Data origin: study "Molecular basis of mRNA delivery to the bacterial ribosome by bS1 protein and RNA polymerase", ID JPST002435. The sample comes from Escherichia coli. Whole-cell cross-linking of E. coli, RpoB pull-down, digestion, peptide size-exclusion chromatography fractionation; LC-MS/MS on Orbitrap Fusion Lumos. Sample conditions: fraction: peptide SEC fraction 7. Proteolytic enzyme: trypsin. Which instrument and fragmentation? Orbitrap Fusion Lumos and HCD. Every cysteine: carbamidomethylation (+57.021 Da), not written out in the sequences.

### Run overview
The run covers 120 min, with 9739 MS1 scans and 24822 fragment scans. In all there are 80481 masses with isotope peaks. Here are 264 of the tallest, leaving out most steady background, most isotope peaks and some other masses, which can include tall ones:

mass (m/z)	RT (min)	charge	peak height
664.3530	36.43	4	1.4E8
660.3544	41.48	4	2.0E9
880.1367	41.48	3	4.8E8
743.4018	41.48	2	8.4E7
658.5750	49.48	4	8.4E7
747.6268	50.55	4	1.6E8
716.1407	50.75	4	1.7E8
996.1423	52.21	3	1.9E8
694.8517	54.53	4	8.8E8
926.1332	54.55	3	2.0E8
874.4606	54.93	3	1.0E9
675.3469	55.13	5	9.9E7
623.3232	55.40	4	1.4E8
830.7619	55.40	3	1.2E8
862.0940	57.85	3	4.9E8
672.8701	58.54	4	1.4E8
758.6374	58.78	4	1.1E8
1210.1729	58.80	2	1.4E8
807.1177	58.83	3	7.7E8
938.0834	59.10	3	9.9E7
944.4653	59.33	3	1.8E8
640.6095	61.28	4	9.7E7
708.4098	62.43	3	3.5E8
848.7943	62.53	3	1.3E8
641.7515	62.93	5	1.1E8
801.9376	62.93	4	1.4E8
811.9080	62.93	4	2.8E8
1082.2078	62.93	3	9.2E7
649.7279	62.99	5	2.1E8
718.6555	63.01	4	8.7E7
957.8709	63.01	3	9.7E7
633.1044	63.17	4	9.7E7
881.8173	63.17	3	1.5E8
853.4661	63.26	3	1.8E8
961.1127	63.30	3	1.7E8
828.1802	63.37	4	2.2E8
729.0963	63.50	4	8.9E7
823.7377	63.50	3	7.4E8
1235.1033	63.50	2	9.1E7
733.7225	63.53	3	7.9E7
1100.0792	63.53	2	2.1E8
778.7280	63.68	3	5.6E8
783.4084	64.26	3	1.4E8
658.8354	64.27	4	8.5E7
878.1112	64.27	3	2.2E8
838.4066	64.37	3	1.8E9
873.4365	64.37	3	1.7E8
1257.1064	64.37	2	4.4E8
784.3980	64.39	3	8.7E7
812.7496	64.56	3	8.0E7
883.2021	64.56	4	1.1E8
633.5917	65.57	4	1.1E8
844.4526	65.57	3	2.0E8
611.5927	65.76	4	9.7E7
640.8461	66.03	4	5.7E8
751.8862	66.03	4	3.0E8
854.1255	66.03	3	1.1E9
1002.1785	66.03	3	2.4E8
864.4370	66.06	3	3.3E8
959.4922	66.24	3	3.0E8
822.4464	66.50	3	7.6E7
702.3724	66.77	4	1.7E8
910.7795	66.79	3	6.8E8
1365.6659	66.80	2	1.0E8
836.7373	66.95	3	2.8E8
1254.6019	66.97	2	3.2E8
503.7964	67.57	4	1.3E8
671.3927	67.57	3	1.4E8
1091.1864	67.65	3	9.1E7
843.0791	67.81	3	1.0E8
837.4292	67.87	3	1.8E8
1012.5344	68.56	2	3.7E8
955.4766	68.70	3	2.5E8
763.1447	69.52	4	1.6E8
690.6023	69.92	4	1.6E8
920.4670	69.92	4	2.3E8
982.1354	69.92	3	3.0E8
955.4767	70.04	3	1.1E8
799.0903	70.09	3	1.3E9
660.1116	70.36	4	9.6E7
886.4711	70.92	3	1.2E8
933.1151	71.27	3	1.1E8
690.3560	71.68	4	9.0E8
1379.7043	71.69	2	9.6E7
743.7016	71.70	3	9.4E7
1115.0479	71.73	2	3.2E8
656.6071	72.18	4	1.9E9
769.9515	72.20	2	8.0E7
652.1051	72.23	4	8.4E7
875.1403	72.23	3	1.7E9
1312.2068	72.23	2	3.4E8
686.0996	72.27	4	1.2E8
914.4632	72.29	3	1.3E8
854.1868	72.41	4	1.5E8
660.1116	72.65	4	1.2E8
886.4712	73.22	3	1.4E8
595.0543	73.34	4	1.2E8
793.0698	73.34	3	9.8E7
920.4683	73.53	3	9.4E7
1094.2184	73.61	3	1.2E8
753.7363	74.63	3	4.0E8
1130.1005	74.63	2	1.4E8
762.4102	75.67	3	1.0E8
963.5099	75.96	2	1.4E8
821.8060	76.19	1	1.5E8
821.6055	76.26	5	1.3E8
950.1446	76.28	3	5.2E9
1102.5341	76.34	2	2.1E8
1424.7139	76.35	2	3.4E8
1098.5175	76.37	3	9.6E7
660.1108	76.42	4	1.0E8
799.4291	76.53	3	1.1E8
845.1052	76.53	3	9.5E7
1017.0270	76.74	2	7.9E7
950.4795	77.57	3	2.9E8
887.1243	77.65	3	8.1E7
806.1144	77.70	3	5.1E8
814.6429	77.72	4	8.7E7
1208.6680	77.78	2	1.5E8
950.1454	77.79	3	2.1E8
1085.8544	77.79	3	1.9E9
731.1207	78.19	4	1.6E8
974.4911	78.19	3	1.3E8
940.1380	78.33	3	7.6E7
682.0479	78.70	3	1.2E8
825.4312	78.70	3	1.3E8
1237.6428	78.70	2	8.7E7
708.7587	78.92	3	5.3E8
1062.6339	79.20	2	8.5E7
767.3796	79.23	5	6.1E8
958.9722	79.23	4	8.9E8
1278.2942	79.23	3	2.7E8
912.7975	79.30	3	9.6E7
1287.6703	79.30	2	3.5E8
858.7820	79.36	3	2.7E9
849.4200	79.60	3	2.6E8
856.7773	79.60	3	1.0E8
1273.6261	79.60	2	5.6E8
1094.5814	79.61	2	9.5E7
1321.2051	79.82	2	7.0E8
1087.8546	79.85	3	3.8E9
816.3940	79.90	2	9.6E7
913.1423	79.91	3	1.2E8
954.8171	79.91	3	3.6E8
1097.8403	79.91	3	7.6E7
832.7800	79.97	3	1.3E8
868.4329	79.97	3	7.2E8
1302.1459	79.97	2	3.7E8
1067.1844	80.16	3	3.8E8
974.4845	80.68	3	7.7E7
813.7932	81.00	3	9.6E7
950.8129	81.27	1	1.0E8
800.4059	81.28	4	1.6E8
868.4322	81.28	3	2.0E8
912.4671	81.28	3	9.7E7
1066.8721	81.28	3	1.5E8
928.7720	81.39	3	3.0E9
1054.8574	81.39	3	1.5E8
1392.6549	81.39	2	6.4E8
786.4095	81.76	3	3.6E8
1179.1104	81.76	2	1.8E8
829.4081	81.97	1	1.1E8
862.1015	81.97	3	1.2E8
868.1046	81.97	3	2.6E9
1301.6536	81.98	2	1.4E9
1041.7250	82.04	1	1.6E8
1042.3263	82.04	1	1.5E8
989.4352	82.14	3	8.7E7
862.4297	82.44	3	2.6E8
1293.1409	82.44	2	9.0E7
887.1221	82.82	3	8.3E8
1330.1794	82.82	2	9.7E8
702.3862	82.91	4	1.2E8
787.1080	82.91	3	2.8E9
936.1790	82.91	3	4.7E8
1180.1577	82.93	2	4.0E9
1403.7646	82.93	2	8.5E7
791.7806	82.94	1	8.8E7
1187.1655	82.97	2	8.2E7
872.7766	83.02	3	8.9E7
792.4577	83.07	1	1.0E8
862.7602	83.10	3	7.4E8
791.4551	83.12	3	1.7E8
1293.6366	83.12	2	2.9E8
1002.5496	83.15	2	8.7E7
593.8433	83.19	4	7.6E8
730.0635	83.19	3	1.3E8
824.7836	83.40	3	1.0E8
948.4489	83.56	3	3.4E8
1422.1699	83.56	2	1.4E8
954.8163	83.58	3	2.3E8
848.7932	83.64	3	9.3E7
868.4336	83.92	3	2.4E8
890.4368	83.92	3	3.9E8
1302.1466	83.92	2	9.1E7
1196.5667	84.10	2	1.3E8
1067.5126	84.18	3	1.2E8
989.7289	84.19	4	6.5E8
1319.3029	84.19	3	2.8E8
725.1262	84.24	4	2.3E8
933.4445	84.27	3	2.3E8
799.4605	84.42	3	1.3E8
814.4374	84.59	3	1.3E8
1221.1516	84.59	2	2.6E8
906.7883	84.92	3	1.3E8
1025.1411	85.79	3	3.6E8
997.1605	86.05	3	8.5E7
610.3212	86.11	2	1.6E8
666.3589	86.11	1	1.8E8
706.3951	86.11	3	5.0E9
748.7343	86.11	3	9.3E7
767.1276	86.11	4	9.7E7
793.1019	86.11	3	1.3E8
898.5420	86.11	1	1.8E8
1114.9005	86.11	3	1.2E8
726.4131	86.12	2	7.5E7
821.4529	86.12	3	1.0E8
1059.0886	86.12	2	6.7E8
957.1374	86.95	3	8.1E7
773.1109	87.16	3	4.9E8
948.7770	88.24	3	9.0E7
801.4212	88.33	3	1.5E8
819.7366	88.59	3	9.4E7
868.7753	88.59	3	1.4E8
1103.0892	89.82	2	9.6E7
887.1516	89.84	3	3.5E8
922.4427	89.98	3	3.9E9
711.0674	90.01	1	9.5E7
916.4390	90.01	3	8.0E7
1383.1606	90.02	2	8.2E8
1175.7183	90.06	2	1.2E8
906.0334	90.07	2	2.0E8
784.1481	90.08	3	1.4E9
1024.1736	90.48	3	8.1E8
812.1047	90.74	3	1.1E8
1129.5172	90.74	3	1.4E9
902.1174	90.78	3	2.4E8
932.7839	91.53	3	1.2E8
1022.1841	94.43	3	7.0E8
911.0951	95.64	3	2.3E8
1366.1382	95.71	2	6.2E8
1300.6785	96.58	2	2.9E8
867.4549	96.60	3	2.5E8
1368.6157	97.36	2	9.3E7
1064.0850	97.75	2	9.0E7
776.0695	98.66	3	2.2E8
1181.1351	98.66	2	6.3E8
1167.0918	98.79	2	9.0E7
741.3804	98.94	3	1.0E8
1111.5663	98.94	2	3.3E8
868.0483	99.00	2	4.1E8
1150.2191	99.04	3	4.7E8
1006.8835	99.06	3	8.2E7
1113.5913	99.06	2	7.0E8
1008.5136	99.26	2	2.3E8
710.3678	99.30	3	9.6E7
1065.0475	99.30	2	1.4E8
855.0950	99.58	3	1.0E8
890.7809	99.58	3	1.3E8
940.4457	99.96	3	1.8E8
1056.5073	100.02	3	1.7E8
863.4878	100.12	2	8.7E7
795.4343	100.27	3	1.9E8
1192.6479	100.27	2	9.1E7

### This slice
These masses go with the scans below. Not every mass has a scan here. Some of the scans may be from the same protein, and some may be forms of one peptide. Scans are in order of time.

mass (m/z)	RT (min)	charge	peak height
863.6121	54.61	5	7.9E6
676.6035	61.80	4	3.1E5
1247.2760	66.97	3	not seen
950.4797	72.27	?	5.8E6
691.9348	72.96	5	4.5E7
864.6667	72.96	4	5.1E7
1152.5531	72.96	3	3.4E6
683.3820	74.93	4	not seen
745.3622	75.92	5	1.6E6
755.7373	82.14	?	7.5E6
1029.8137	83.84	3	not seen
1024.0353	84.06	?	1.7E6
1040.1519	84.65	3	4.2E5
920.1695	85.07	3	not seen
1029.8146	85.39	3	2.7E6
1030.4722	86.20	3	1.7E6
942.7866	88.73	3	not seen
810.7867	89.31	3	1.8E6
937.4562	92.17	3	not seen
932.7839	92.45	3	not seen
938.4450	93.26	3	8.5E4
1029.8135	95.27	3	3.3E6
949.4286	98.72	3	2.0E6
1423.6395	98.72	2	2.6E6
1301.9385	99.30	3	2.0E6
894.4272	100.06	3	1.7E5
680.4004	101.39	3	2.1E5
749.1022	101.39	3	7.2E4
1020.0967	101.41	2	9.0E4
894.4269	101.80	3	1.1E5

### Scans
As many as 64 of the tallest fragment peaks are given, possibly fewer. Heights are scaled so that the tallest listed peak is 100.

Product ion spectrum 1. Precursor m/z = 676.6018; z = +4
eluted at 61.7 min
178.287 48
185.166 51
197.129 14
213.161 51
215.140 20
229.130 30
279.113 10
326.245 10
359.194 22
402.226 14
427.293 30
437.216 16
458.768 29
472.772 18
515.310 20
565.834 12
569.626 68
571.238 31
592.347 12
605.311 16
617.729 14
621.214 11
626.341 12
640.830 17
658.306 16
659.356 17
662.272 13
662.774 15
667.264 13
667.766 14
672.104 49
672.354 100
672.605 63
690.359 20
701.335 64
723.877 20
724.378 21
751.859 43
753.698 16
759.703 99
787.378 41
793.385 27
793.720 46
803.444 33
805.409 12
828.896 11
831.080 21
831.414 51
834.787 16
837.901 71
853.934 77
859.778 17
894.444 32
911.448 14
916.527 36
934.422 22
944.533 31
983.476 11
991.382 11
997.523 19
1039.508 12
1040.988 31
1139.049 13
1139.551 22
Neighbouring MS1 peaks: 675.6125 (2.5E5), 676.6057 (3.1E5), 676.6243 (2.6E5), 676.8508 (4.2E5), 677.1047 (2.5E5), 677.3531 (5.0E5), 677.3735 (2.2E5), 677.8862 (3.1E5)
Candidates, best first:
1. AEHVPGVLLLTATPEQLGMESHFAR, probability 0.90
Protein: RNA polymerase-associated protein RapA (rapA, P60241)
Assignments:
- 229.13: y2-NH3
- 326.25: int(VLL)
- 402.23: b8^2
- 437.22: b4
- 458.77: b9^2
- 515.31: b10^2
- 565.83: b11^2
- 592.35: b12-H2O^2
- 672.10: precursor-H2O^4
- 672.35: precursor-NH3^4
- 672.61: precursor-NH3^4 M+1
- 690.36: b7
- 701.34: y12^2
- 751.86: y13^2
- 787.38: y14^2
- 803.44: b8
- 828.90: y15-H2O^2
- 837.90: y15^2
- 894.44: y16^2
- 916.53: b9
- 934.42: y8

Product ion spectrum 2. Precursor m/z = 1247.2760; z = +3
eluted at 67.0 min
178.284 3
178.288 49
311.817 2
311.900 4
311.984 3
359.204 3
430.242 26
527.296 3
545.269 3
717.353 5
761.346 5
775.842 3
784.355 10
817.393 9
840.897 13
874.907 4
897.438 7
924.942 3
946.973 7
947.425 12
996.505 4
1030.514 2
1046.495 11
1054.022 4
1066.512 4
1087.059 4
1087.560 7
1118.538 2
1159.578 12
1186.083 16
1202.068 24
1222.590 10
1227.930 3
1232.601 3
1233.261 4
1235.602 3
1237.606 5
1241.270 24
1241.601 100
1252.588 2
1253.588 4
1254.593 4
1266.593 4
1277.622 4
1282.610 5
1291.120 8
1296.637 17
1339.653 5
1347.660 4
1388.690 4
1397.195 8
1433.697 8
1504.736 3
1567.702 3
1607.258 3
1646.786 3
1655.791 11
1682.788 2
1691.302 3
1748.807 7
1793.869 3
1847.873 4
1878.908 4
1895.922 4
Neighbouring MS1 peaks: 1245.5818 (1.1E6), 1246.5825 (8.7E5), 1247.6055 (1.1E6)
Candidates, best first:
1. QRLEHLCEAEWDLLVVDEAHHLVWSEDAPSR, probability 0.98
Protein: RNA polymerase-associated protein RapA (rapA, P60241)
Assignments:
- 359.20: y3
- 430.24: y4
- 527.30: b4
- 545.27: y5
- 717.35: y12^2
- 761.35: y7
- 775.84: b12-NH3^2
- 784.36: b12^2
- 817.39: y14^2
- 840.90: b13^2
- 874.91: y15^2
- 897.44: b14^2
- 946.97: b15^2
- 947.43: y8
- 996.51: b16^2
- 1030.51: y18^2
- 1046.50: y9
- 1054.02: b17^2
- 1066.51: b8
- 1087.06: y19^2
- 1087.56: y19^2 M+1
- 1118.54: b18^2
- 1159.58: y10
- 1222.59: b20^2
- 1237.61: y21^2
- 1241.27: precursor-H2O^3
- 1241.60: precursor-NH3^3
- 1266.59: b10
- 1282.61: b21-NH3^2
- 1291.12: b21^2
- 1296.64: y11
- 1347.66: b22^2
- 1388.69: b23-NH3^2
- 1397.20: b23^2
- 1433.70: y12
- 1504.74: y13
- 1567.70: b12
- 1607.26: y27^2
- 1646.79: b27-H2O^2
- 1655.79: b27^2
- 1682.79: b28-NH3^2
- 1691.30: b28^2
- 1748.81: y15
- 1793.87: b14
- 1847.87: y16

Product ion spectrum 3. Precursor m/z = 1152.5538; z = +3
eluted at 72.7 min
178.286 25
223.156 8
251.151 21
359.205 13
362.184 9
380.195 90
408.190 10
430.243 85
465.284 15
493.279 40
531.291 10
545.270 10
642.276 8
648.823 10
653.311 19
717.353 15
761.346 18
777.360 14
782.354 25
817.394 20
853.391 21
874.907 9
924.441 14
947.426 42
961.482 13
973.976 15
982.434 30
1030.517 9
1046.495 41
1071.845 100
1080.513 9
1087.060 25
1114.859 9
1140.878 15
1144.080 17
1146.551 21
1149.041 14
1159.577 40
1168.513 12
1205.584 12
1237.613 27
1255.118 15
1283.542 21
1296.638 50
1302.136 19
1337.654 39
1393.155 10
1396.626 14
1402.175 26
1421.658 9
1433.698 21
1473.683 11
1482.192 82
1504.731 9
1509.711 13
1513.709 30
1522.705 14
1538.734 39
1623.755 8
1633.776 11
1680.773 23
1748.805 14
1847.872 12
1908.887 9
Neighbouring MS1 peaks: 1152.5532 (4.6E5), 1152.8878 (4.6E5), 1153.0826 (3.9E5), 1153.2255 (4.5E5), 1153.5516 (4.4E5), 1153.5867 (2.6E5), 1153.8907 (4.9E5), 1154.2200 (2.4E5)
Against scan 2, the neutral mass is about 284.17 Da lighter. Recurring here: scan 2's y13, y14^2, y15, y15^2, y16, y18^2, y19^2 and y21^2. Shifted by that mass, divided by the ion's charge: that scan's b8 to 782.35 (b6 here), b10 to 982.43 (b8 here), b12 to 1283.54 (b10 here), b12^2 to 642.28 (b10^2 here), b14 to 1509.71 (b12 here).
Candidates, best first:
1. LEHLCEAEWDLLVVDEAHHLVWSEDAPSR, probability 0.99
Protein: RNA polymerase-associated protein RapA (rapA, P60241)
Assignments:
- 223.16: int(HL-CO)
- 251.15: int(HL)
- 359.21: y3
- 362.18: b3-H2O
- 380.20: b3
- 430.24: y4
- 465.28: a4
- 493.28: b4
- 545.27: y5
- 642.28: b10^2
- 648.82: y11^2
- 653.31: b5
- 717.35: y12^2
- 761.35: y7
- 782.35: b6
- 817.39: y14^2
- 853.39: b7
- 874.91: y15^2
- 924.44: y16^2
- 947.43: y8
- 973.98: y17^2
- 982.43: b8
- 1030.52: y18^2
- 1046.50: y9
- 1071.85: y27^3
- 1080.51: b18^2
- 1087.06: y19^2
- 1114.86: y28^3
- 1146.55: precursor-H2O^3
- 1149.04: b19^2
- 1159.58: y10
- 1168.51: b9
- 1205.58: b20^2
- 1237.61: y21^2
- 1255.12: b21^2
- 1283.54: b10
- 1296.64: y11
- 1302.14: y22^2
- 1337.65: y23^2
- 1396.63: b11
- 1402.18: y24^2
- 1433.70: y12
- 1473.68: y25-NH3^2
- 1482.19: y25^2
- 1504.73: y13
- 1509.71: b12
- 1513.71: b25^2
- 1538.73: y26^2
- 1633.78: y14
- 1748.81: y15
- 1847.87: y16

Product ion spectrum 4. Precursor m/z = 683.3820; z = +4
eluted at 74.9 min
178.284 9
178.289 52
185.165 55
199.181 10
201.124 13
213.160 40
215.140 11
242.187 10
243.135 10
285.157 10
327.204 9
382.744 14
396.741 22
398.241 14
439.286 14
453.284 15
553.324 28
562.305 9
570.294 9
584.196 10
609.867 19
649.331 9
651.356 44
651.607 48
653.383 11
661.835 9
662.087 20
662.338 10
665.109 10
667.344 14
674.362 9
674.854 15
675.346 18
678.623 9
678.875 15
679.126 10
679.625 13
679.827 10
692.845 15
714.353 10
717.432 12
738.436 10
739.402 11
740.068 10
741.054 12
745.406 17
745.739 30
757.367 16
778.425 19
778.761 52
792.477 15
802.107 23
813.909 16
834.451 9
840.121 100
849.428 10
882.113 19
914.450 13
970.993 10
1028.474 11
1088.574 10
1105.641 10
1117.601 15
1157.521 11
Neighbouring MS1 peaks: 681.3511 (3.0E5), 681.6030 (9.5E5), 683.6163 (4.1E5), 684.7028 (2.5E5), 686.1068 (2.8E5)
Candidates, best first:
1. LVNAVQQDVHAILQLGEAQIEKSAR, probability 0.60
2. none of these, probability 0.40
Protein: RNA polymerase-associated protein RapA (rapA, P60241), if the peptide is right
Assignments:
- 185.17: a2
- 213.16: b2
- 285.16: int(VNA)
- 327.20: b3
- 398.24: b4
- 678.88: precursor-H2O^4
- 679.13: precursor-NH3^4
- 745.41: y20^3
- 745.74: y20^3 M+1
- 778.43: y21^3
- 778.76: y21^3 M+1
- 802.11: y22^3
- 840.12: y23^3
- 1088.57: y10
- 1117.60: y20^2

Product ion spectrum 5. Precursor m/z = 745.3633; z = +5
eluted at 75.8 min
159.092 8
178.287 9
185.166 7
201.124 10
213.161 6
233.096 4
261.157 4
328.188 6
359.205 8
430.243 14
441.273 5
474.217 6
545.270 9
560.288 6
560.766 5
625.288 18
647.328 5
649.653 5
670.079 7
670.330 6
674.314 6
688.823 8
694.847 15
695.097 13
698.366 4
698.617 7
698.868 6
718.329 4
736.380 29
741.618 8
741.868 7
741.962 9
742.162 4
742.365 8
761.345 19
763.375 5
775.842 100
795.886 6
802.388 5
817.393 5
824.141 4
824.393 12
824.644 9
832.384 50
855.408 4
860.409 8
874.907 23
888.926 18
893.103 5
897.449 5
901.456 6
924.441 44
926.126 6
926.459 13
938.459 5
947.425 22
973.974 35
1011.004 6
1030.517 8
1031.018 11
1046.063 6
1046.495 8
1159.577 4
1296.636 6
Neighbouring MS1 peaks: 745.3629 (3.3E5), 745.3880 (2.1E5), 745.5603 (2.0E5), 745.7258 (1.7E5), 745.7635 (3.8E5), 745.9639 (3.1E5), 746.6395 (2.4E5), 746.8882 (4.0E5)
Relative to scan 2, the neutral mass is about 17.03 Da lighter. Recurring here: scan 2's y7, y8, y9, y10, y11, y14^2, y15^2 and y18^2. Moved by the same mass, divided by the ion's charge: that scan's b12^2 to 775.84, b13^2 to 832.38, b14^2 to 888.93, b15^2 to 938.46.
Candidates, best first:
1. [Gln->pyro-Glu]-QRLEHLCEAEWDLLVVDEAHHLVWSEDAPSR, probability 0.99
Protein: RNA polymerase-associated protein RapA (rapA, P60241)
Assignments:
- 159.09: immonium W
- 185.17: int(LV-CO)
- 213.16: int(LV)
- 359.21: y3
- 430.24: y4
- 441.27: int(DLLV)
- 474.22: y8^2
- 545.27: y5
- 560.77: b9^2
- 625.29: b10^2
- 647.33: b5
- 649.65: y17^3
- 674.31: y6
- 718.33: b11^2
- 741.96: precursor-NH3^5
- 742.16: precursor-NH3^5 M+1
- 742.37: precursor-NH3^5 M+2
- 761.35: y7
- 775.84: b12^2
- 817.39: y14^2
- 832.38: b13^2
- 855.41: b21^3
- 874.91: y15^2
- 888.93: b14^2
- 893.10: b22^3
- 924.44: y16^2
- 926.13: b23^3
- 926.46: b23^3 M+1
- 938.46: b15^2
- 947.43: y8
- 973.97: y17^2
- 1030.52: y18^2
- 1031.02: y18^2 M+1
- 1046.50: y9
- 1159.58: y10
- 1296.64: y11

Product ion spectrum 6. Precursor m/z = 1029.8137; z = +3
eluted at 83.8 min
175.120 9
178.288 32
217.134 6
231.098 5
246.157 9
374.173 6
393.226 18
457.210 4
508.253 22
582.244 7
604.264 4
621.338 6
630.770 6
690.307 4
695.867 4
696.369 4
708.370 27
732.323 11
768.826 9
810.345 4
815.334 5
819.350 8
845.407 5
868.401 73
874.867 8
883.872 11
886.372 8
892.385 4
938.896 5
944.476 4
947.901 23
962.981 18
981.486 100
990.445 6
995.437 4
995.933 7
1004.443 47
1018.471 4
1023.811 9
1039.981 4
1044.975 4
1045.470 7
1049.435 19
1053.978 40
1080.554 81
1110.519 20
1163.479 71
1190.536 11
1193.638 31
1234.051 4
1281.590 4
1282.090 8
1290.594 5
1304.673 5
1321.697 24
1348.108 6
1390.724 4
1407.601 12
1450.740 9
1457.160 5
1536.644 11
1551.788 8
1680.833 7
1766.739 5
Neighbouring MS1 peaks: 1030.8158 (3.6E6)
Candidates, best first: unassigned

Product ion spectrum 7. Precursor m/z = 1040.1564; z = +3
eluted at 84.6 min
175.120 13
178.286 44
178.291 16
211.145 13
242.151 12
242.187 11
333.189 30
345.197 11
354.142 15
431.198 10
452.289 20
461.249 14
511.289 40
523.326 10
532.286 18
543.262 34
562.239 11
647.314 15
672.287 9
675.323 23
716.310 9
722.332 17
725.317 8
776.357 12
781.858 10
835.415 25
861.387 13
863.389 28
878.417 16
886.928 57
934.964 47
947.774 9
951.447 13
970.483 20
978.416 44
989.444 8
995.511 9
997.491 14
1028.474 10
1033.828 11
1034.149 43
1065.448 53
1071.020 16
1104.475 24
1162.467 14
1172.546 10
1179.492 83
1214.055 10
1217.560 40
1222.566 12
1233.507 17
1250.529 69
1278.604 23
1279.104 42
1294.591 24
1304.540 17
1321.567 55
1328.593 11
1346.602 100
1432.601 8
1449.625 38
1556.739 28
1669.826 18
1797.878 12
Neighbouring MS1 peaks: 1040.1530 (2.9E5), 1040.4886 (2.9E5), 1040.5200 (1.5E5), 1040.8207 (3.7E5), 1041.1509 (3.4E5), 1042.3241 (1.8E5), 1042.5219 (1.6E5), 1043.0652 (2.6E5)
Candidates, best first:
1. MLGEMIGEQDIEPLLQAANSDSEDAQSAR, probability 0.99
Protein: RNA polymerase-associated protein RapA (rapA, P60241)
Assignments:
- 175.12: y1
- 211.15: int(PL)
- 242.15: int(LQ)
- 333.19: y3
- 431.20: b4
- 452.29: int(PLLQ)
- 461.25: y4
- 523.33: int(PLLQA)
- 532.29: y5
- 562.24: b5
- 647.31: y6
- 675.32: b6
- 716.31: y14-H2O^2
- 725.32: y14^2
- 776.36: y7
- 781.86: y15^2
- 861.39: b8
- 863.39: y8
- 878.42: y17-NH3^2
- 886.93: y17^2
- 951.45: y18^2
- 978.42: y9
- 989.44: b9
- 1034.15: precursor-H2O^3
- 1065.45: y10
- 1104.48: b10
- 1162.47: y11-NH3
- 1179.49: y11
- 1214.06: y23-NH3^2
- 1217.56: b11
- 1222.57: y23^2
- 1233.51: y12-NH3
- 1250.53: y12
- 1279.10: y24^2
- 1304.54: y13-NH3
- 1321.57: y13
- 1328.59: b12-H2O
- 1346.60: b12
- 1432.60: y14-NH3
- 1449.63: y14
- 1556.74: b14
- 1669.83: b15
- 1797.88: b16

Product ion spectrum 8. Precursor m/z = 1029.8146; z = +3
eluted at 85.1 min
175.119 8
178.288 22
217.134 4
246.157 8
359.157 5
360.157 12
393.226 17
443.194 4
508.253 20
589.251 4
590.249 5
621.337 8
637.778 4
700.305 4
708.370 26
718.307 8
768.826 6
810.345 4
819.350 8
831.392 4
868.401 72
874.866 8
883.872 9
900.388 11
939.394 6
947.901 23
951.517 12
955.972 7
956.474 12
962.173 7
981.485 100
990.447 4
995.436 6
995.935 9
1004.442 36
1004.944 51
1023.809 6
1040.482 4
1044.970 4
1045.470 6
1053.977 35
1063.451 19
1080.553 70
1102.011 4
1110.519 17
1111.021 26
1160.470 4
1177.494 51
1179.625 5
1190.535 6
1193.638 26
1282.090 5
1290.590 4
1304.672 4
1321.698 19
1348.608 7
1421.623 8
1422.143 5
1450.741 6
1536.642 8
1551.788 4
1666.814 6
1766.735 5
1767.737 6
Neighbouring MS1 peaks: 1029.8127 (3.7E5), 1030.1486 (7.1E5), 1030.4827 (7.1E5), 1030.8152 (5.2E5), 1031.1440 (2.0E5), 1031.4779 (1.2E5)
Candidates, best first: unassigned

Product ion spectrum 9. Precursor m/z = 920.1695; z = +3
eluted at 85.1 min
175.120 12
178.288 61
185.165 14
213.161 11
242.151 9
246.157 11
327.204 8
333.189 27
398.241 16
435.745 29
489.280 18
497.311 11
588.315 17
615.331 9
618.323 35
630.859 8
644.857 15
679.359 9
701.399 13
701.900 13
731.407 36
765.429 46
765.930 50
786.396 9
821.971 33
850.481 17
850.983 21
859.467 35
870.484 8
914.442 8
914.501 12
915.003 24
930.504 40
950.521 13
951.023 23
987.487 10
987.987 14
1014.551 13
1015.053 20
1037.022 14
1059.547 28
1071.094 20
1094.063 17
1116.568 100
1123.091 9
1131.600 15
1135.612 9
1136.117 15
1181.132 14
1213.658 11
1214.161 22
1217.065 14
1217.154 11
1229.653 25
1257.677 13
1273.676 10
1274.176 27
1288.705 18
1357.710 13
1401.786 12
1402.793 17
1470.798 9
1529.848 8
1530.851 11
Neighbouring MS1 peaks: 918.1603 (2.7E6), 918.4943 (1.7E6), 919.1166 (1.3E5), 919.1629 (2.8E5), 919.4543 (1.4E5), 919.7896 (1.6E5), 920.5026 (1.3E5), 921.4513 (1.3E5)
Candidates, best first:
1. LVNAVQQDVHAILQLGEAQIEK[Formyl]SAR, probability 0.90
Protein: RNA polymerase-associated protein RapA (rapA, P60241)
Assignments:
- 175.12: y1
- 185.17: a2
- 213.16: b2
- 242.15: int(LQ)
- 246.16: y2
- 327.20: b3
- 333.19: y3
- 398.24: b4
- 489.28: y4
- 497.31: b5
- 588.32: b11^2
- 615.33: y11^2
- 618.32: y5
- 644.86: b12^2
- 679.36: y12^2
- 701.40: b13^2
- 701.90: b13^2 M+1
- 731.41: y6
- 765.43: b14^2
- 765.93: b14^2 M+1
- 821.97: b15^2
- 850.48: b16^2
- 850.98: b16^2 M+1
- 859.47: y7
- 914.50: precursor-NH3^3
- 915.00: b17^2
- 930.50: y8
- 950.52: b18^2
- 951.02: b18^2 M+1
- 1014.55: b19^2
- 1015.05: b19^2 M+1
- 1059.55: y9
- 1071.09: b20^2
- 1116.57: y10
- 1123.09: y20-NH3^2
- 1131.60: y20^2
- 1135.61: b21^2
- 1136.12: b21^2 M+1
- 1181.13: y21^2
- 1213.66: b22^2
- 1214.16: b22^2 M+1
- 1229.65: y11
- 1273.68: y23^2
- 1274.18: y23^2 M+1
- 1288.71: b12
- 1357.71: y12
- 1401.79: b13
- 1402.79: b13 M+1
- 1470.80: y13
- 1529.85: b14
- 1530.85: b14 M+1

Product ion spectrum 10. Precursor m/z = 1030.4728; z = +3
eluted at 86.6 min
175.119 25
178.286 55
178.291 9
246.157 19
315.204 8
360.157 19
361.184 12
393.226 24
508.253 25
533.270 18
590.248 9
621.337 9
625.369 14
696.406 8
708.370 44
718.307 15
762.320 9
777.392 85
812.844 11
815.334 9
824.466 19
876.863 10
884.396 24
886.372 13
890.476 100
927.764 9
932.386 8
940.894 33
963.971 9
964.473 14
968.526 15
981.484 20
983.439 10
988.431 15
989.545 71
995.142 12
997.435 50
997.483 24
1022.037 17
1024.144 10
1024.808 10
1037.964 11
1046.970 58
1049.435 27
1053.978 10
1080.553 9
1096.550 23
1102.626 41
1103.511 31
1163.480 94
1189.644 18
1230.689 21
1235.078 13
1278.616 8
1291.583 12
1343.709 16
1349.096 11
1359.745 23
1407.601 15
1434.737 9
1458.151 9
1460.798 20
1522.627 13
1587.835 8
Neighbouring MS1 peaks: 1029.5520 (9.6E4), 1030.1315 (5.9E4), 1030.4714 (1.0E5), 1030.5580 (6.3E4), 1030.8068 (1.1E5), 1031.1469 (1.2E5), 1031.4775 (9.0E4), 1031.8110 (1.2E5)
Candidates, best first: unassigned

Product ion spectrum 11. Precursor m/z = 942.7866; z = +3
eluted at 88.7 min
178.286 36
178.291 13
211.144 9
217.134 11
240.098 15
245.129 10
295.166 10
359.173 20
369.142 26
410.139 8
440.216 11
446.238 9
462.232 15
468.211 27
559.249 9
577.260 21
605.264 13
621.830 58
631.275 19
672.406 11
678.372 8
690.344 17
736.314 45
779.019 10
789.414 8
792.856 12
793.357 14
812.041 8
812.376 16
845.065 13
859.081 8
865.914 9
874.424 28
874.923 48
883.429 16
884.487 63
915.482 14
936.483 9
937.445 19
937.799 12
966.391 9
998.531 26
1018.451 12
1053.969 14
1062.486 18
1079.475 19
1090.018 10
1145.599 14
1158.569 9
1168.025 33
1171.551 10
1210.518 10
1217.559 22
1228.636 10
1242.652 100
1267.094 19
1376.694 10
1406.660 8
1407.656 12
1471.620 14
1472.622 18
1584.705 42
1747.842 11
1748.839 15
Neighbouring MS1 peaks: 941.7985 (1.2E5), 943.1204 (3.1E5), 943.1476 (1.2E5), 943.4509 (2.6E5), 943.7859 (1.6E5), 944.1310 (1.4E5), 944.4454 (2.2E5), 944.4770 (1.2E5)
Candidates, best first:
1. NFQFASHMVM[Oxidation]FDLPFNPDLLE[Methyl]QR, probability 0.35
2. none of these, probability 0.65
Protein: RNA polymerase-associated protein RapA (rapA, P60241), if the peptide is right
Assignments:
- 359.17: int(PFN)
- 410.14: int(M[Oxidation]FD)
- 440.22: int(NPDL)
- 446.24: y3
- 605.26: b10^2
- 621.83: y10^2
- 672.41: y5
- 678.37: y11^2
- 736.31: b12^2
- 792.86: b13^2
- 793.36: b13^2 M+1
- 874.42: y14-NH3^2
- 874.92: y14-NH3^2 M+1
- 884.49: y7
- 998.53: y8
- 1062.49: b9
- 1145.60: y9
- 1242.65: y10
- 1471.62: b12
- 1472.62: b12 M+1
- 1584.71: b13
- 1747.84: y14-NH3
- 1748.84: y14-NH3 M+1

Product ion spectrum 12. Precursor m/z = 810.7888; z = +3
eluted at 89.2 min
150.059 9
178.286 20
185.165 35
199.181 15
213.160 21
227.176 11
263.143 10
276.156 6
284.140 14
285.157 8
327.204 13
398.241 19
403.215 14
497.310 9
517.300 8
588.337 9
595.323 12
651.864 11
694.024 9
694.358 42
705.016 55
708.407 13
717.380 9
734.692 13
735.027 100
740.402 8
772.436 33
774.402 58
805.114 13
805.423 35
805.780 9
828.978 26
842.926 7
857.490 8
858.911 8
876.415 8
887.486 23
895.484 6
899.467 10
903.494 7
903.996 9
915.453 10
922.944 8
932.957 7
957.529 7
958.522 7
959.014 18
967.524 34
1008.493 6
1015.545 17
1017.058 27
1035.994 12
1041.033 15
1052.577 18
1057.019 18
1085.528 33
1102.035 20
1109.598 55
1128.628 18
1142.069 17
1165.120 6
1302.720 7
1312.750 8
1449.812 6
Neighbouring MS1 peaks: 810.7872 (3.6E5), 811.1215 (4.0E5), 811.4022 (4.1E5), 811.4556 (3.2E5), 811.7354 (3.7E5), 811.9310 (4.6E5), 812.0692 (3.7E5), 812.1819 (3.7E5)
Candidates, best first: none found

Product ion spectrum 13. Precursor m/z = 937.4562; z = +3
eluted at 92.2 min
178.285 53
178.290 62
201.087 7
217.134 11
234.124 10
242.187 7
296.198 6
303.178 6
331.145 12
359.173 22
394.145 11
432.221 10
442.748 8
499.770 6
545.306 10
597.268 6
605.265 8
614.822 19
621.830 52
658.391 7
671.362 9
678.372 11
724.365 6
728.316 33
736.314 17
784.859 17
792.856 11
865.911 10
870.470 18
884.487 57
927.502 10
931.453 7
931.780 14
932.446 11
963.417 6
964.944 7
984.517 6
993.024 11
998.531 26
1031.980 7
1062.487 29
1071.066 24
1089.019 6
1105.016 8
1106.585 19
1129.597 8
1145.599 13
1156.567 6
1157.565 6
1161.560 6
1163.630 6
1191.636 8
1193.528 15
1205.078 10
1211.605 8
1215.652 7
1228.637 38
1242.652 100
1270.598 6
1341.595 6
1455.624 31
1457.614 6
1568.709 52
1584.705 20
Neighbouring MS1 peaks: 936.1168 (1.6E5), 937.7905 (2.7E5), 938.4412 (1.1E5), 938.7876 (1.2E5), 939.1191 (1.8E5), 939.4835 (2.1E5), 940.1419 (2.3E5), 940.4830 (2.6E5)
Candidates, best first: none found

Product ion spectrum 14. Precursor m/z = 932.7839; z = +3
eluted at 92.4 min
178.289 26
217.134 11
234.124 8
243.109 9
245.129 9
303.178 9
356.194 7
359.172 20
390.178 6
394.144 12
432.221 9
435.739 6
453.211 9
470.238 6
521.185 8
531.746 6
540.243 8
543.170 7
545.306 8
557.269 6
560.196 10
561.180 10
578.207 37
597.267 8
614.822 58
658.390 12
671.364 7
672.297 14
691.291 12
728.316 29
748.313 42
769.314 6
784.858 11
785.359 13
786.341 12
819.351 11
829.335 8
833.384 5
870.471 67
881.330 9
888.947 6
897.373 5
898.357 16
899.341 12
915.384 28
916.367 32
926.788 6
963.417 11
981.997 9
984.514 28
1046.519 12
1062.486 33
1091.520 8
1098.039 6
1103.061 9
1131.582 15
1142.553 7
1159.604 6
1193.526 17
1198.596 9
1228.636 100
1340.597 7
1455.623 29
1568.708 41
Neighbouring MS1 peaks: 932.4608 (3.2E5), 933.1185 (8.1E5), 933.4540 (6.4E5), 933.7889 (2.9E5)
Candidates, best first:
1. NFQFASHMVMFDLPFNPDLLEQR, probability 0.99
Protein: RNA polymerase-associated protein RapA (rapA, P60241)
Assignments:
- 217.13: int(PF-CO)
- 234.12: a2
- 245.13: int(PF)
- 303.18: y2
- 359.17: int(PFN)
- 390.18: b3
- 394.14: int(MFD)
- 432.22: y3
- 435.74: y7^2
- 531.75: b9^2
- 545.31: y4
- 597.27: b10^2
- 614.82: y10^2
- 658.39: y5
- 671.36: y11^2
- 728.32: b12^2
- 784.86: b13^2
- 785.36: b13^2 M+1
- 833.38: b14^2
- 870.47: y7
- 926.79: precursor-H2O^3
- 963.42: b8
- 984.51: y8
- 1062.49: b9
- 1131.58: y9
- 1193.53: b10
- 1228.64: y10
- 1340.60: b11
- 1455.62: b12
- 1568.71: b13

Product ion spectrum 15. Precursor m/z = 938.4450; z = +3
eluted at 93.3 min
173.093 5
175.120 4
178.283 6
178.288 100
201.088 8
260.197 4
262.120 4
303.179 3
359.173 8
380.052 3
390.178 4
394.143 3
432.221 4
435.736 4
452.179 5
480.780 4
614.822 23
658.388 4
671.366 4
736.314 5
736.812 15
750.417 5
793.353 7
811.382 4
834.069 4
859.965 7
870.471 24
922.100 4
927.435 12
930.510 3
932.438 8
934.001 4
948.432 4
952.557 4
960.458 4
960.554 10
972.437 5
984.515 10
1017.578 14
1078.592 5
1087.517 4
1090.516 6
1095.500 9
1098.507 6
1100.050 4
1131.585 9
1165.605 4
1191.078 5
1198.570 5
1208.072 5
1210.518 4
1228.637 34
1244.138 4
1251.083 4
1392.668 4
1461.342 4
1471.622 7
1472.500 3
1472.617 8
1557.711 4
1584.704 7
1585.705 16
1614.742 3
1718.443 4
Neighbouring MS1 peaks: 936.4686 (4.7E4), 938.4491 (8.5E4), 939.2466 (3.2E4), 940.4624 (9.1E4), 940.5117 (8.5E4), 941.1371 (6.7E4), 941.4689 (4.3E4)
Candidates, best first:
1. NFQFASHM[Oxidation]VMFDLPFNPDLLEQR as its M+1 isotope, probability 0.20
2. NFQ[Deamidated]FASHMVM[Oxidation]FDLPFNPDLLEQR, probability 0.10
3. NFQ[Deamidated]FASHM[Oxidation]VMFDLPFNPDLLEQR, probability 0.10
4. N[Deamidated]FQFASHM[Oxidation]VMFDLPFNPDLLEQR, probability 0.05
5. none of these, probability 0.55
Protein: RNA polymerase-associated protein RapA (rapA, P60241), if the peptide is right
Assignments under the best match:
- 175.12: y1
- 262.12: b2
- 303.18: y2
- 359.17: int(PFN)
- 390.18: b3
- 394.14: int(MFD)
- 432.22: y3
- 435.74: y7^2
- 614.82: y10^2
- 658.39: y5
- 671.37: y11^2
- 736.31: b12^2
- 736.81: b12^2 M+1
- 870.47: y7
- 932.44: precursor-NH3^3
- 984.52: y8
- 1131.59: y9
- 1228.64: y10
- 1471.62: b12
- 1472.62: b12 M+1
- 1584.70: b13
- 1585.71: b13 M+1

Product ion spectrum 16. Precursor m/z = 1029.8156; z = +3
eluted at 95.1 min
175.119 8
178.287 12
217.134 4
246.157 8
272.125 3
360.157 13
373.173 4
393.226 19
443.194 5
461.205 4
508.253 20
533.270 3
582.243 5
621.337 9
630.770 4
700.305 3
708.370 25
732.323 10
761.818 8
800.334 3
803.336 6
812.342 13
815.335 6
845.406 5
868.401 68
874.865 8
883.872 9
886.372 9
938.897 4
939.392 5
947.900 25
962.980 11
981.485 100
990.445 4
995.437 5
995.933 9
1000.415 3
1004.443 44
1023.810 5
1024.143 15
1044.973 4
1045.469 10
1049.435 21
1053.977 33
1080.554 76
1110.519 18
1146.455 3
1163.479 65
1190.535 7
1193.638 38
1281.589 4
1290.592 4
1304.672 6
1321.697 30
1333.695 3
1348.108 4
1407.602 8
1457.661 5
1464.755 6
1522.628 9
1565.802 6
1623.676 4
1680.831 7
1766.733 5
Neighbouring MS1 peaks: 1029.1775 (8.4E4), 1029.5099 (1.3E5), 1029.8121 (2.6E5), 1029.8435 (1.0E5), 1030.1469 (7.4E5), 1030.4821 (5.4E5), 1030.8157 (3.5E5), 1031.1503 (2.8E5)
Candidates, best first:
1. YAEAQHDAYNPFDTE[Methyl]QLVICSLDFAR, probability 0.90
Protein: RNA polymerase-associated protein RapA (rapA, P60241)
Assignments:
- 175.12: y1
- 246.16: y2
- 272.13: int(E[Methyl]Q)
- 360.16: int(PFD)
- 373.17: int(TE[Methyl]Q)
- 393.23: y3
- 461.21: int(PFDT)
- 508.25: y4
- 582.24: b10^2
- 621.34: y5
- 630.77: b11^2
- 700.31: b6
- 708.37: y6
- 732.32: int(PFDTE[Methyl]Q)
- 761.82: b13^2
- 803.34: b14-H2O^2
- 812.34: b14^2
- 815.34: b7
- 868.40: y7
- 874.87: b15-H2O^2
- 883.87: b15^2
- 886.37: b8
- 938.90: b16-H2O^2
- 939.39: b16-NH3^2
- 947.90: b16^2
- 962.98: y16^2
- 981.49: y8
- 995.44: b17-H2O^2
- 995.93: b17-NH3^2
- 1004.44: b17^2
- 1023.81: precursor-H2O^3
- 1024.14: precursor-NH3^3
- 1044.97: b18-H2O^2
- 1045.47: b18-NH3^2
- 1049.44: b9
- 1053.98: b18^2
- 1080.55: y9
- 1110.52: b19^2
- 1146.46: b10-NH3
- 1163.48: b10
- 1190.54: b20^2
- 1193.64: y10
- 1281.59: b22-H2O^2
- 1290.59: b22^2
- 1304.67: y11-NH3
- 1321.70: y11
- 1348.11: b23^2
- 1407.60: b12
- 1464.76: y12
- 1522.63: b13
- 1565.80: y13
- 1623.68: b14
- 1680.83: y14
- 1766.73: b15

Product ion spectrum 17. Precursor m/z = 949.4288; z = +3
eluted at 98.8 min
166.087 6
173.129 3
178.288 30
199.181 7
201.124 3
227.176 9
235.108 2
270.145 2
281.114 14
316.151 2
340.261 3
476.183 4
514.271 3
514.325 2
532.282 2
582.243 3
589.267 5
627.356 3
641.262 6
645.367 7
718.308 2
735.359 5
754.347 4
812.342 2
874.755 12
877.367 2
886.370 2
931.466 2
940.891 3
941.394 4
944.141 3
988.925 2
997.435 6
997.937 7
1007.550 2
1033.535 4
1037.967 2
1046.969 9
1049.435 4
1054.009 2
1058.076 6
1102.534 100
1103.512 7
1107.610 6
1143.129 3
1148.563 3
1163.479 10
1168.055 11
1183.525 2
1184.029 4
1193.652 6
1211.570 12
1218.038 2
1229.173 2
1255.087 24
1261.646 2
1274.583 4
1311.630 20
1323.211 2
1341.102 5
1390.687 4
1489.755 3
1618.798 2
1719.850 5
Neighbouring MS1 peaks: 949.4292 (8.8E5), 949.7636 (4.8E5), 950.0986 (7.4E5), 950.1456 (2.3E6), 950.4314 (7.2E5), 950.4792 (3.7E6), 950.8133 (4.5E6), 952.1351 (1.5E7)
Against scan 16, this peptide measures about 241.16 Da lighter. The peaks in common include that scan's b8, b9, b10, b10^2 and b14^2.
Candidates, best first:
1. YAEAQHDAYNPFDTEQLVICSLDF, probability 0.99
Protein: RNA polymerase-associated protein RapA (rapA, P60241)
Assignments:
- 166.09: y1
- 235.11: b2
- 281.11: y2
- 316.15: int(SLD)
- 476.18: int(CSLD)
- 582.24: b10^2
- 641.26: y5
- 718.31: int(PFDTEQ)
- 754.35: y6
- 812.34: b14^2
- 886.37: b8
- 940.89: b16^2
- 941.39: b16^2 M+1
- 988.93: b17-NH3^2
- 997.44: b17^2
- 997.94: b17^2 M+1
- 1037.97: b18-H2O^2
- 1046.97: b18^2
- 1049.44: b9
- 1103.51: b19^2
- 1163.48: b10
- 1183.53: b20^2
- 1184.03: b20^2 M+1
- 1218.04: b21-H2O^2
- 1274.58: b22-H2O^2
- 1341.10: b23^2

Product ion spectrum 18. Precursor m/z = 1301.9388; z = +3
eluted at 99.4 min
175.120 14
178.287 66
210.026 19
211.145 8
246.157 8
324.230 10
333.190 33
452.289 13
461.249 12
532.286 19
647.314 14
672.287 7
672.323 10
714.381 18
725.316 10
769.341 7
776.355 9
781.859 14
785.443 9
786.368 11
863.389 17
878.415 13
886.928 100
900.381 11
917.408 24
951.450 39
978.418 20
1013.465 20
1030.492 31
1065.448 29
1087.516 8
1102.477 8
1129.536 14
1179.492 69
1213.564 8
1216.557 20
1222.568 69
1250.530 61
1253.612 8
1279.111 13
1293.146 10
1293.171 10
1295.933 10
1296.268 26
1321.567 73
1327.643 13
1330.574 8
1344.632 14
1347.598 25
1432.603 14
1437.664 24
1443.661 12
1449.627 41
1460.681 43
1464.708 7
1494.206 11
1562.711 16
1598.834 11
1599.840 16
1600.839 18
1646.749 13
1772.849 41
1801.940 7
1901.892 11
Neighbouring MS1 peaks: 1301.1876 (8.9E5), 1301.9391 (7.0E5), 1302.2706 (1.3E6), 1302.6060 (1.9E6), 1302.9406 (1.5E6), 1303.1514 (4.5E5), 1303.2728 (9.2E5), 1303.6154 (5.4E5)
Relative to scan 7, the neutral mass is about 785.35 Da heavier. Shared peaks include that scan's y13, y14, y14^2, y15^2, y17^2, y18^2, y23^2 and y24^2. Moved by the same mass: that scan's b4 to 1216.56 (b11 here), b5 to 1347.60 (b12 here), b6 to 1460.68 (b13 here), b8 to 1646.75 (b15 here).
Candidates, best first:
1. LSNDELNMLGEMIGEQDIEPLLQAANSDSEDAQSAR, probability 0.99
Protein: RNA polymerase-associated protein RapA (rapA, P60241)
Assignments:
- 175.12: y1
- 211.15: int(PL)
- 246.16: y2
- 324.23: int(PLL)
- 333.19: y3
- 452.29: int(PLLQ)
- 461.25: y4
- 532.29: y5
- 647.31: y6
- 672.32: b6
- 725.32: y14^2
- 769.34: b7-NH3
- 776.36: y7
- 781.86: y15^2
- 786.37: b7
- 863.39: y8
- 878.42: y17-NH3^2
- 886.93: y17^2
- 900.38: b8-NH3
- 917.41: b8
- 951.45: y18^2
- 978.42: y9
- 1013.47: b9-NH3
- 1030.49: b9
- 1065.45: y10
- 1087.52: b10
- 1129.54: y21^2
- 1179.49: y11
- 1213.56: y23-H2O^2
- 1216.56: b11
- 1222.57: y23^2
- 1250.53: y12
- 1279.11: y24^2
- 1295.93: precursor-H2O^3
- 1296.27: precursor-NH3^3
- 1321.57: y13
- 1330.57: b12-NH3
- 1344.63: y25^2
- 1347.60: b12
- 1432.60: y14-NH3
- 1437.66: y27^2
- 1443.66: b13-NH3
- 1449.63: y14
- 1460.68: b13
- 1494.21: y28^2
- 1562.71: y15
- 1646.75: b15
- 1772.85: y17
- 1901.89: y18

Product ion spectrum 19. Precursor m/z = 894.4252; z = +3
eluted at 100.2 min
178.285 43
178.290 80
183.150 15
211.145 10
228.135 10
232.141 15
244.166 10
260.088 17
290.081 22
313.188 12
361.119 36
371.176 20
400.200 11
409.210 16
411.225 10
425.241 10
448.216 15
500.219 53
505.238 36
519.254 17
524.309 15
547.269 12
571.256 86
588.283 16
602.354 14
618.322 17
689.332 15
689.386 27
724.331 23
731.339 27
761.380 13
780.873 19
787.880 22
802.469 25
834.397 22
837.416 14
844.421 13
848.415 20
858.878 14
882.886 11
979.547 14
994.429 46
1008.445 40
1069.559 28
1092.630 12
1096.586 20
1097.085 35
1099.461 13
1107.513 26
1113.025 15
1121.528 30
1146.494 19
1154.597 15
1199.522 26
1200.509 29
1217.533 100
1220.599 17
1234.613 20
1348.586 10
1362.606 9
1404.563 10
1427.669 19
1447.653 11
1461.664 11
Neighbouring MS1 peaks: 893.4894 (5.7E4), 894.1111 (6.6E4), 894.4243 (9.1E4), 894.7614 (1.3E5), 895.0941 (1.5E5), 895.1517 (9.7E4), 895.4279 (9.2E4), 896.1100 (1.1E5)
Candidates, best first: not identified

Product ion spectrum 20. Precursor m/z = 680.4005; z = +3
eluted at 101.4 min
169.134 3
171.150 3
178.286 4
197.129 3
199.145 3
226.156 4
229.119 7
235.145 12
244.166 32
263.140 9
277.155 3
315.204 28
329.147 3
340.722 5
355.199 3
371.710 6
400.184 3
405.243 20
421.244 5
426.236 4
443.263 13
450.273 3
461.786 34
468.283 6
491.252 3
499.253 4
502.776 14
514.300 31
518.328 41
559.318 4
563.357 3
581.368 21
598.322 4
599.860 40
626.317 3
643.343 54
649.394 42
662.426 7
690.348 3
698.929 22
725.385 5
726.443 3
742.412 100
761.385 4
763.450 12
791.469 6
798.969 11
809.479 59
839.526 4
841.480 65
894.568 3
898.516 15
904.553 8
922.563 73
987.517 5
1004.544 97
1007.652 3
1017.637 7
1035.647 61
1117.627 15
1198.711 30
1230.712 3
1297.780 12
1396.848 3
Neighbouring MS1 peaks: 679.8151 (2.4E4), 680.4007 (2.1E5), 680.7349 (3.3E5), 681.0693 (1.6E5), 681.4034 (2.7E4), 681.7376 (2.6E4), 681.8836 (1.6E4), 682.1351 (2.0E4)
Candidates, best first:
1. PVGTLLVELIYVVEAQAPK, probability 0.99
Protein: RNA polymerase-associated protein RapA (rapA, P60241)
Assignments:
- 169.13: a2
- 171.15: int(VV-CO)
- 197.13: b2
- 199.15: int(VV)
- 226.16: a3
- 229.12: int(VE)
- 235.15: int(YV-CO)
- 244.17: y2
- 263.14: int(YV)
- 277.16: int(IY)
- 315.20: y3
- 329.15: int(EAQ)
- 355.20: b4
- 371.71: y7^2
- 400.18: int(EAQA)
- 421.24: y8^2
- 426.24: y4-NH3
- 443.26: y4
- 450.27: b5-H2O
- 468.28: b5
- 491.25: int(YVVE)
- 502.78: y9^2
- 514.30: y5
- 559.32: y10^2
- 563.36: b6-H2O
- 581.37: b6
- 626.32: y6-NH3
- 643.34: y6
- 662.43: b7-H2O
- 725.39: y7-NH3
- 742.41: y7
- 791.47: b8-H2O
- 809.48: b8
- 841.48: y8
- 894.57: a9
- 904.55: b9-H2O
- 922.56: b9
- 987.52: y9-NH3
- 1004.54: y9
- 1007.65: a10
- 1017.64: b10-H2O
- 1035.65: b10
- 1117.63: y10
- 1198.71: b11
- 1230.71: y11
- 1297.78: b12
- 1396.85: b13

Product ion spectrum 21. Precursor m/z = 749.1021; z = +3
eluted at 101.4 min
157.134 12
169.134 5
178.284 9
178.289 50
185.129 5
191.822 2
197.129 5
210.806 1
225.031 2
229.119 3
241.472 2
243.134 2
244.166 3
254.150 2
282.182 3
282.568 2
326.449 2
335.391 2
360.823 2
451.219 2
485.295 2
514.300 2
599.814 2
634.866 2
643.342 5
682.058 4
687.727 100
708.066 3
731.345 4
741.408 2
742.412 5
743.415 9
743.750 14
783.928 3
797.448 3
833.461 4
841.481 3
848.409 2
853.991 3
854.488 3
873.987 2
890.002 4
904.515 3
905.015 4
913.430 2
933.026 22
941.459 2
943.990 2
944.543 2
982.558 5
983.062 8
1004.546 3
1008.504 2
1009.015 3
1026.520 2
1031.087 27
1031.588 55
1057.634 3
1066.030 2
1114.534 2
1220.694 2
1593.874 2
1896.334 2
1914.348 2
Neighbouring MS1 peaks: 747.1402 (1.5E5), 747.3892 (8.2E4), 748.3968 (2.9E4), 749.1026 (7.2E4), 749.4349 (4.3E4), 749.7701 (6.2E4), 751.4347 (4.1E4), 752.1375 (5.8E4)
Compared with scan 20, this peptide measures about 206.10 Da heavier. The two peak together, so the shorter may have broken off the longer in the ion source. Shared peaks include scan 20's y2, y5, y6, y7, y8 and y9.
Candidates, best first:
1. ALPVGTLLVELIYVVEAQAPK with a sodium ion in place of a proton (+21.982 Da) (unlocalised), probability 0.90
Protein: RNA polymerase-associated protein RapA (rapA, P60241)
Assignments:
- 157.13: a2
- 185.13: b2
- 244.17: y2
- 254.15: int(PVG)
- 282.18: b3
- 514.30: y5
- 643.34: y6
- 687.73: y19^3
- 742.41: y7
- 797.45: y14^2
- 841.48: y8
- 853.99: y15^2
- 854.49: y15^2 M+1
- 904.52: y16^2
- 905.02: y16^2 M+1
- 933.03: y17^2
- 982.56: y18^2
- 983.06: y18^2 M+1
- 1004.55: y9
- 1031.09: y19^2
- 1031.59: y19^2 M+1

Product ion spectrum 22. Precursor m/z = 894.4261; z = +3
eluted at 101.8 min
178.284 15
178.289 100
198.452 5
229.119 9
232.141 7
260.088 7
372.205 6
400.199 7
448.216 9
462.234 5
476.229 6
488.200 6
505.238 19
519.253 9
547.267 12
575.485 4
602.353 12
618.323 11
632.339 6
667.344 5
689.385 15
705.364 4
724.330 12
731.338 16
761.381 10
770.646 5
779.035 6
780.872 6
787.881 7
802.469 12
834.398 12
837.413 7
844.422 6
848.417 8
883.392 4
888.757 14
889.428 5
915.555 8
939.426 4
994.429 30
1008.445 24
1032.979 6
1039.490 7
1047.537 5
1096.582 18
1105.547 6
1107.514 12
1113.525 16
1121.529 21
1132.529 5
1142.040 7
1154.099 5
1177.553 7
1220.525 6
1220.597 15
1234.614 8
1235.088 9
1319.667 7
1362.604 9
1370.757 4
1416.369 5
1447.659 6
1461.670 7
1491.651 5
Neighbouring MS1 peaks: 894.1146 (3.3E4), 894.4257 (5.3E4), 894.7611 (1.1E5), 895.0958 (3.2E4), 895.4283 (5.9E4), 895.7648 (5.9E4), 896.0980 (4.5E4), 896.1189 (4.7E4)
Candidates, best first:
1. AAAWFAE[Methyl]EDTGAQVLLCSEIGSEGR, probability 0.25
2. AAAWFAEE[Methyl]DTGAQVLLCSEIGSEGR, probability 0.25
3. AAAWFAEED[Methyl]TGAQVLLCSEIGSEGR, probability 0.10
4. AAAWFAEEDTGAQVLLCSE[Methyl]IGSEGR, probability 0.10
5. none of these, probability 0.30
Protein: RNA polymerase-associated protein RapA (rapA, P60241), if the peptide is right
Assignments under the best match:
- 232.14: y2
- 372.21: a4
- 400.20: b4
- 448.22: y4
- 476.23: int(AAWF)
- 505.24: y5
- 547.27: b5
- 618.32: y6
- 834.40: y8
- 888.76: precursor-NH3^3
- 994.43: y9
- 1107.51: y10
- 1132.53: y21-H2O^2
- 1220.60: y11
- 1319.67: y12
- 1362.60: b13
- 1461.67: b14

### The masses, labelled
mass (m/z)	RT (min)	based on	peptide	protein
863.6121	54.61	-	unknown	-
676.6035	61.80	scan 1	AEHVPGVLLLTATPEQLGMESHFAR	rapA
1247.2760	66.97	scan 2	QRLEHLCEAEWDLLVVDEAHHLVWSEDAPSR	rapA
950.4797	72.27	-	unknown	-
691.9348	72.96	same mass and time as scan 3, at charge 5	LEHLCEAEWDLLVVDEAHHLVWSEDAPSR	rapA
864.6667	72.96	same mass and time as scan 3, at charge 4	LEHLCEAEWDLLVVDEAHHLVWSEDAPSR	rapA
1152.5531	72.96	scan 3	LEHLCEAEWDLLVVDEAHHLVWSEDAPSR	rapA
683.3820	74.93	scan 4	LVNAVQQDVHAILQLGEAQIEKSAR (uncertain)	rapA, if the peptide is right
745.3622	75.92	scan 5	[Gln->pyro-Glu]-QRLEHLCEAEWDLLVVDEAHHLVWSEDAPSR	rapA
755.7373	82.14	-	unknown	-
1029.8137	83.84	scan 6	unknown	-
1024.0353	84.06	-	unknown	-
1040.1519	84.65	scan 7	MLGEMIGEQDIEPLLQAANSDSEDAQSAR	rapA
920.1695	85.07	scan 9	LVNAVQQDVHAILQLGEAQIEK[Formyl]SAR	rapA
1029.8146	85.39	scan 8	unknown	-
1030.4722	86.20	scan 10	unknown	-
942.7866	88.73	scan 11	NFQFASHMVM[Oxidation]FDLPFNPDLLE[Methyl]QR (only a guess)	rapA, if the peptide is right
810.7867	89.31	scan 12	unknown	-
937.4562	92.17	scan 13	unknown	-
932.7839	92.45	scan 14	NFQFASHMVMFDLPFNPDLLEQR	rapA
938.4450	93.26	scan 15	NFQFASHM[Oxidation]VMFDLPFNPDLLEQR as its M+1 isotope (only a guess)	rapA, if the peptide is right
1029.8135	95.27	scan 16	YAEAQHDAYNPFDTE[Methyl]QLVICSLDFAR	rapA
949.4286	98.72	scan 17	YAEAQHDAYNPFDTEQLVICSLDF	rapA
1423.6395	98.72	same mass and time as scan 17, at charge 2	YAEAQHDAYNPFDTEQLVICSLDF	rapA
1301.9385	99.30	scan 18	LSNDELNMLGEMIGEQDIEPLLQAANSDSEDAQSAR	rapA
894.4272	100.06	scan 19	unknown	-
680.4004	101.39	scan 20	PVGTLLVELIYVVEAQAPK	rapA
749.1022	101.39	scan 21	ALPVGTLLVELIYVVEAQAPK + a sodium ion in place of a proton (+21.982 Da) (site open)	rapA
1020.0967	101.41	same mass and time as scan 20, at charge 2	PVGTLLVELIYVVEAQAPK	rapA
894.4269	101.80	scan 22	AAAWFAE[Methyl]EDTGAQVLLCSEIGSEGR (only a guess)	rapA, if the peptide is right

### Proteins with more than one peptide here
- Scans 1, 2, 3, 5, 7, 9, 14, 16, 17, 18, 20 and 21: 11 peptides of RNA polymerase-associated protein RapA (rapA, P60241). These scans cover residues 235-260, 264-294, 303-327, 365-400, 571-593, 808-828 and 876-900 of its 968 residues. Scans 4, 11, 15 and 22 may belong here too.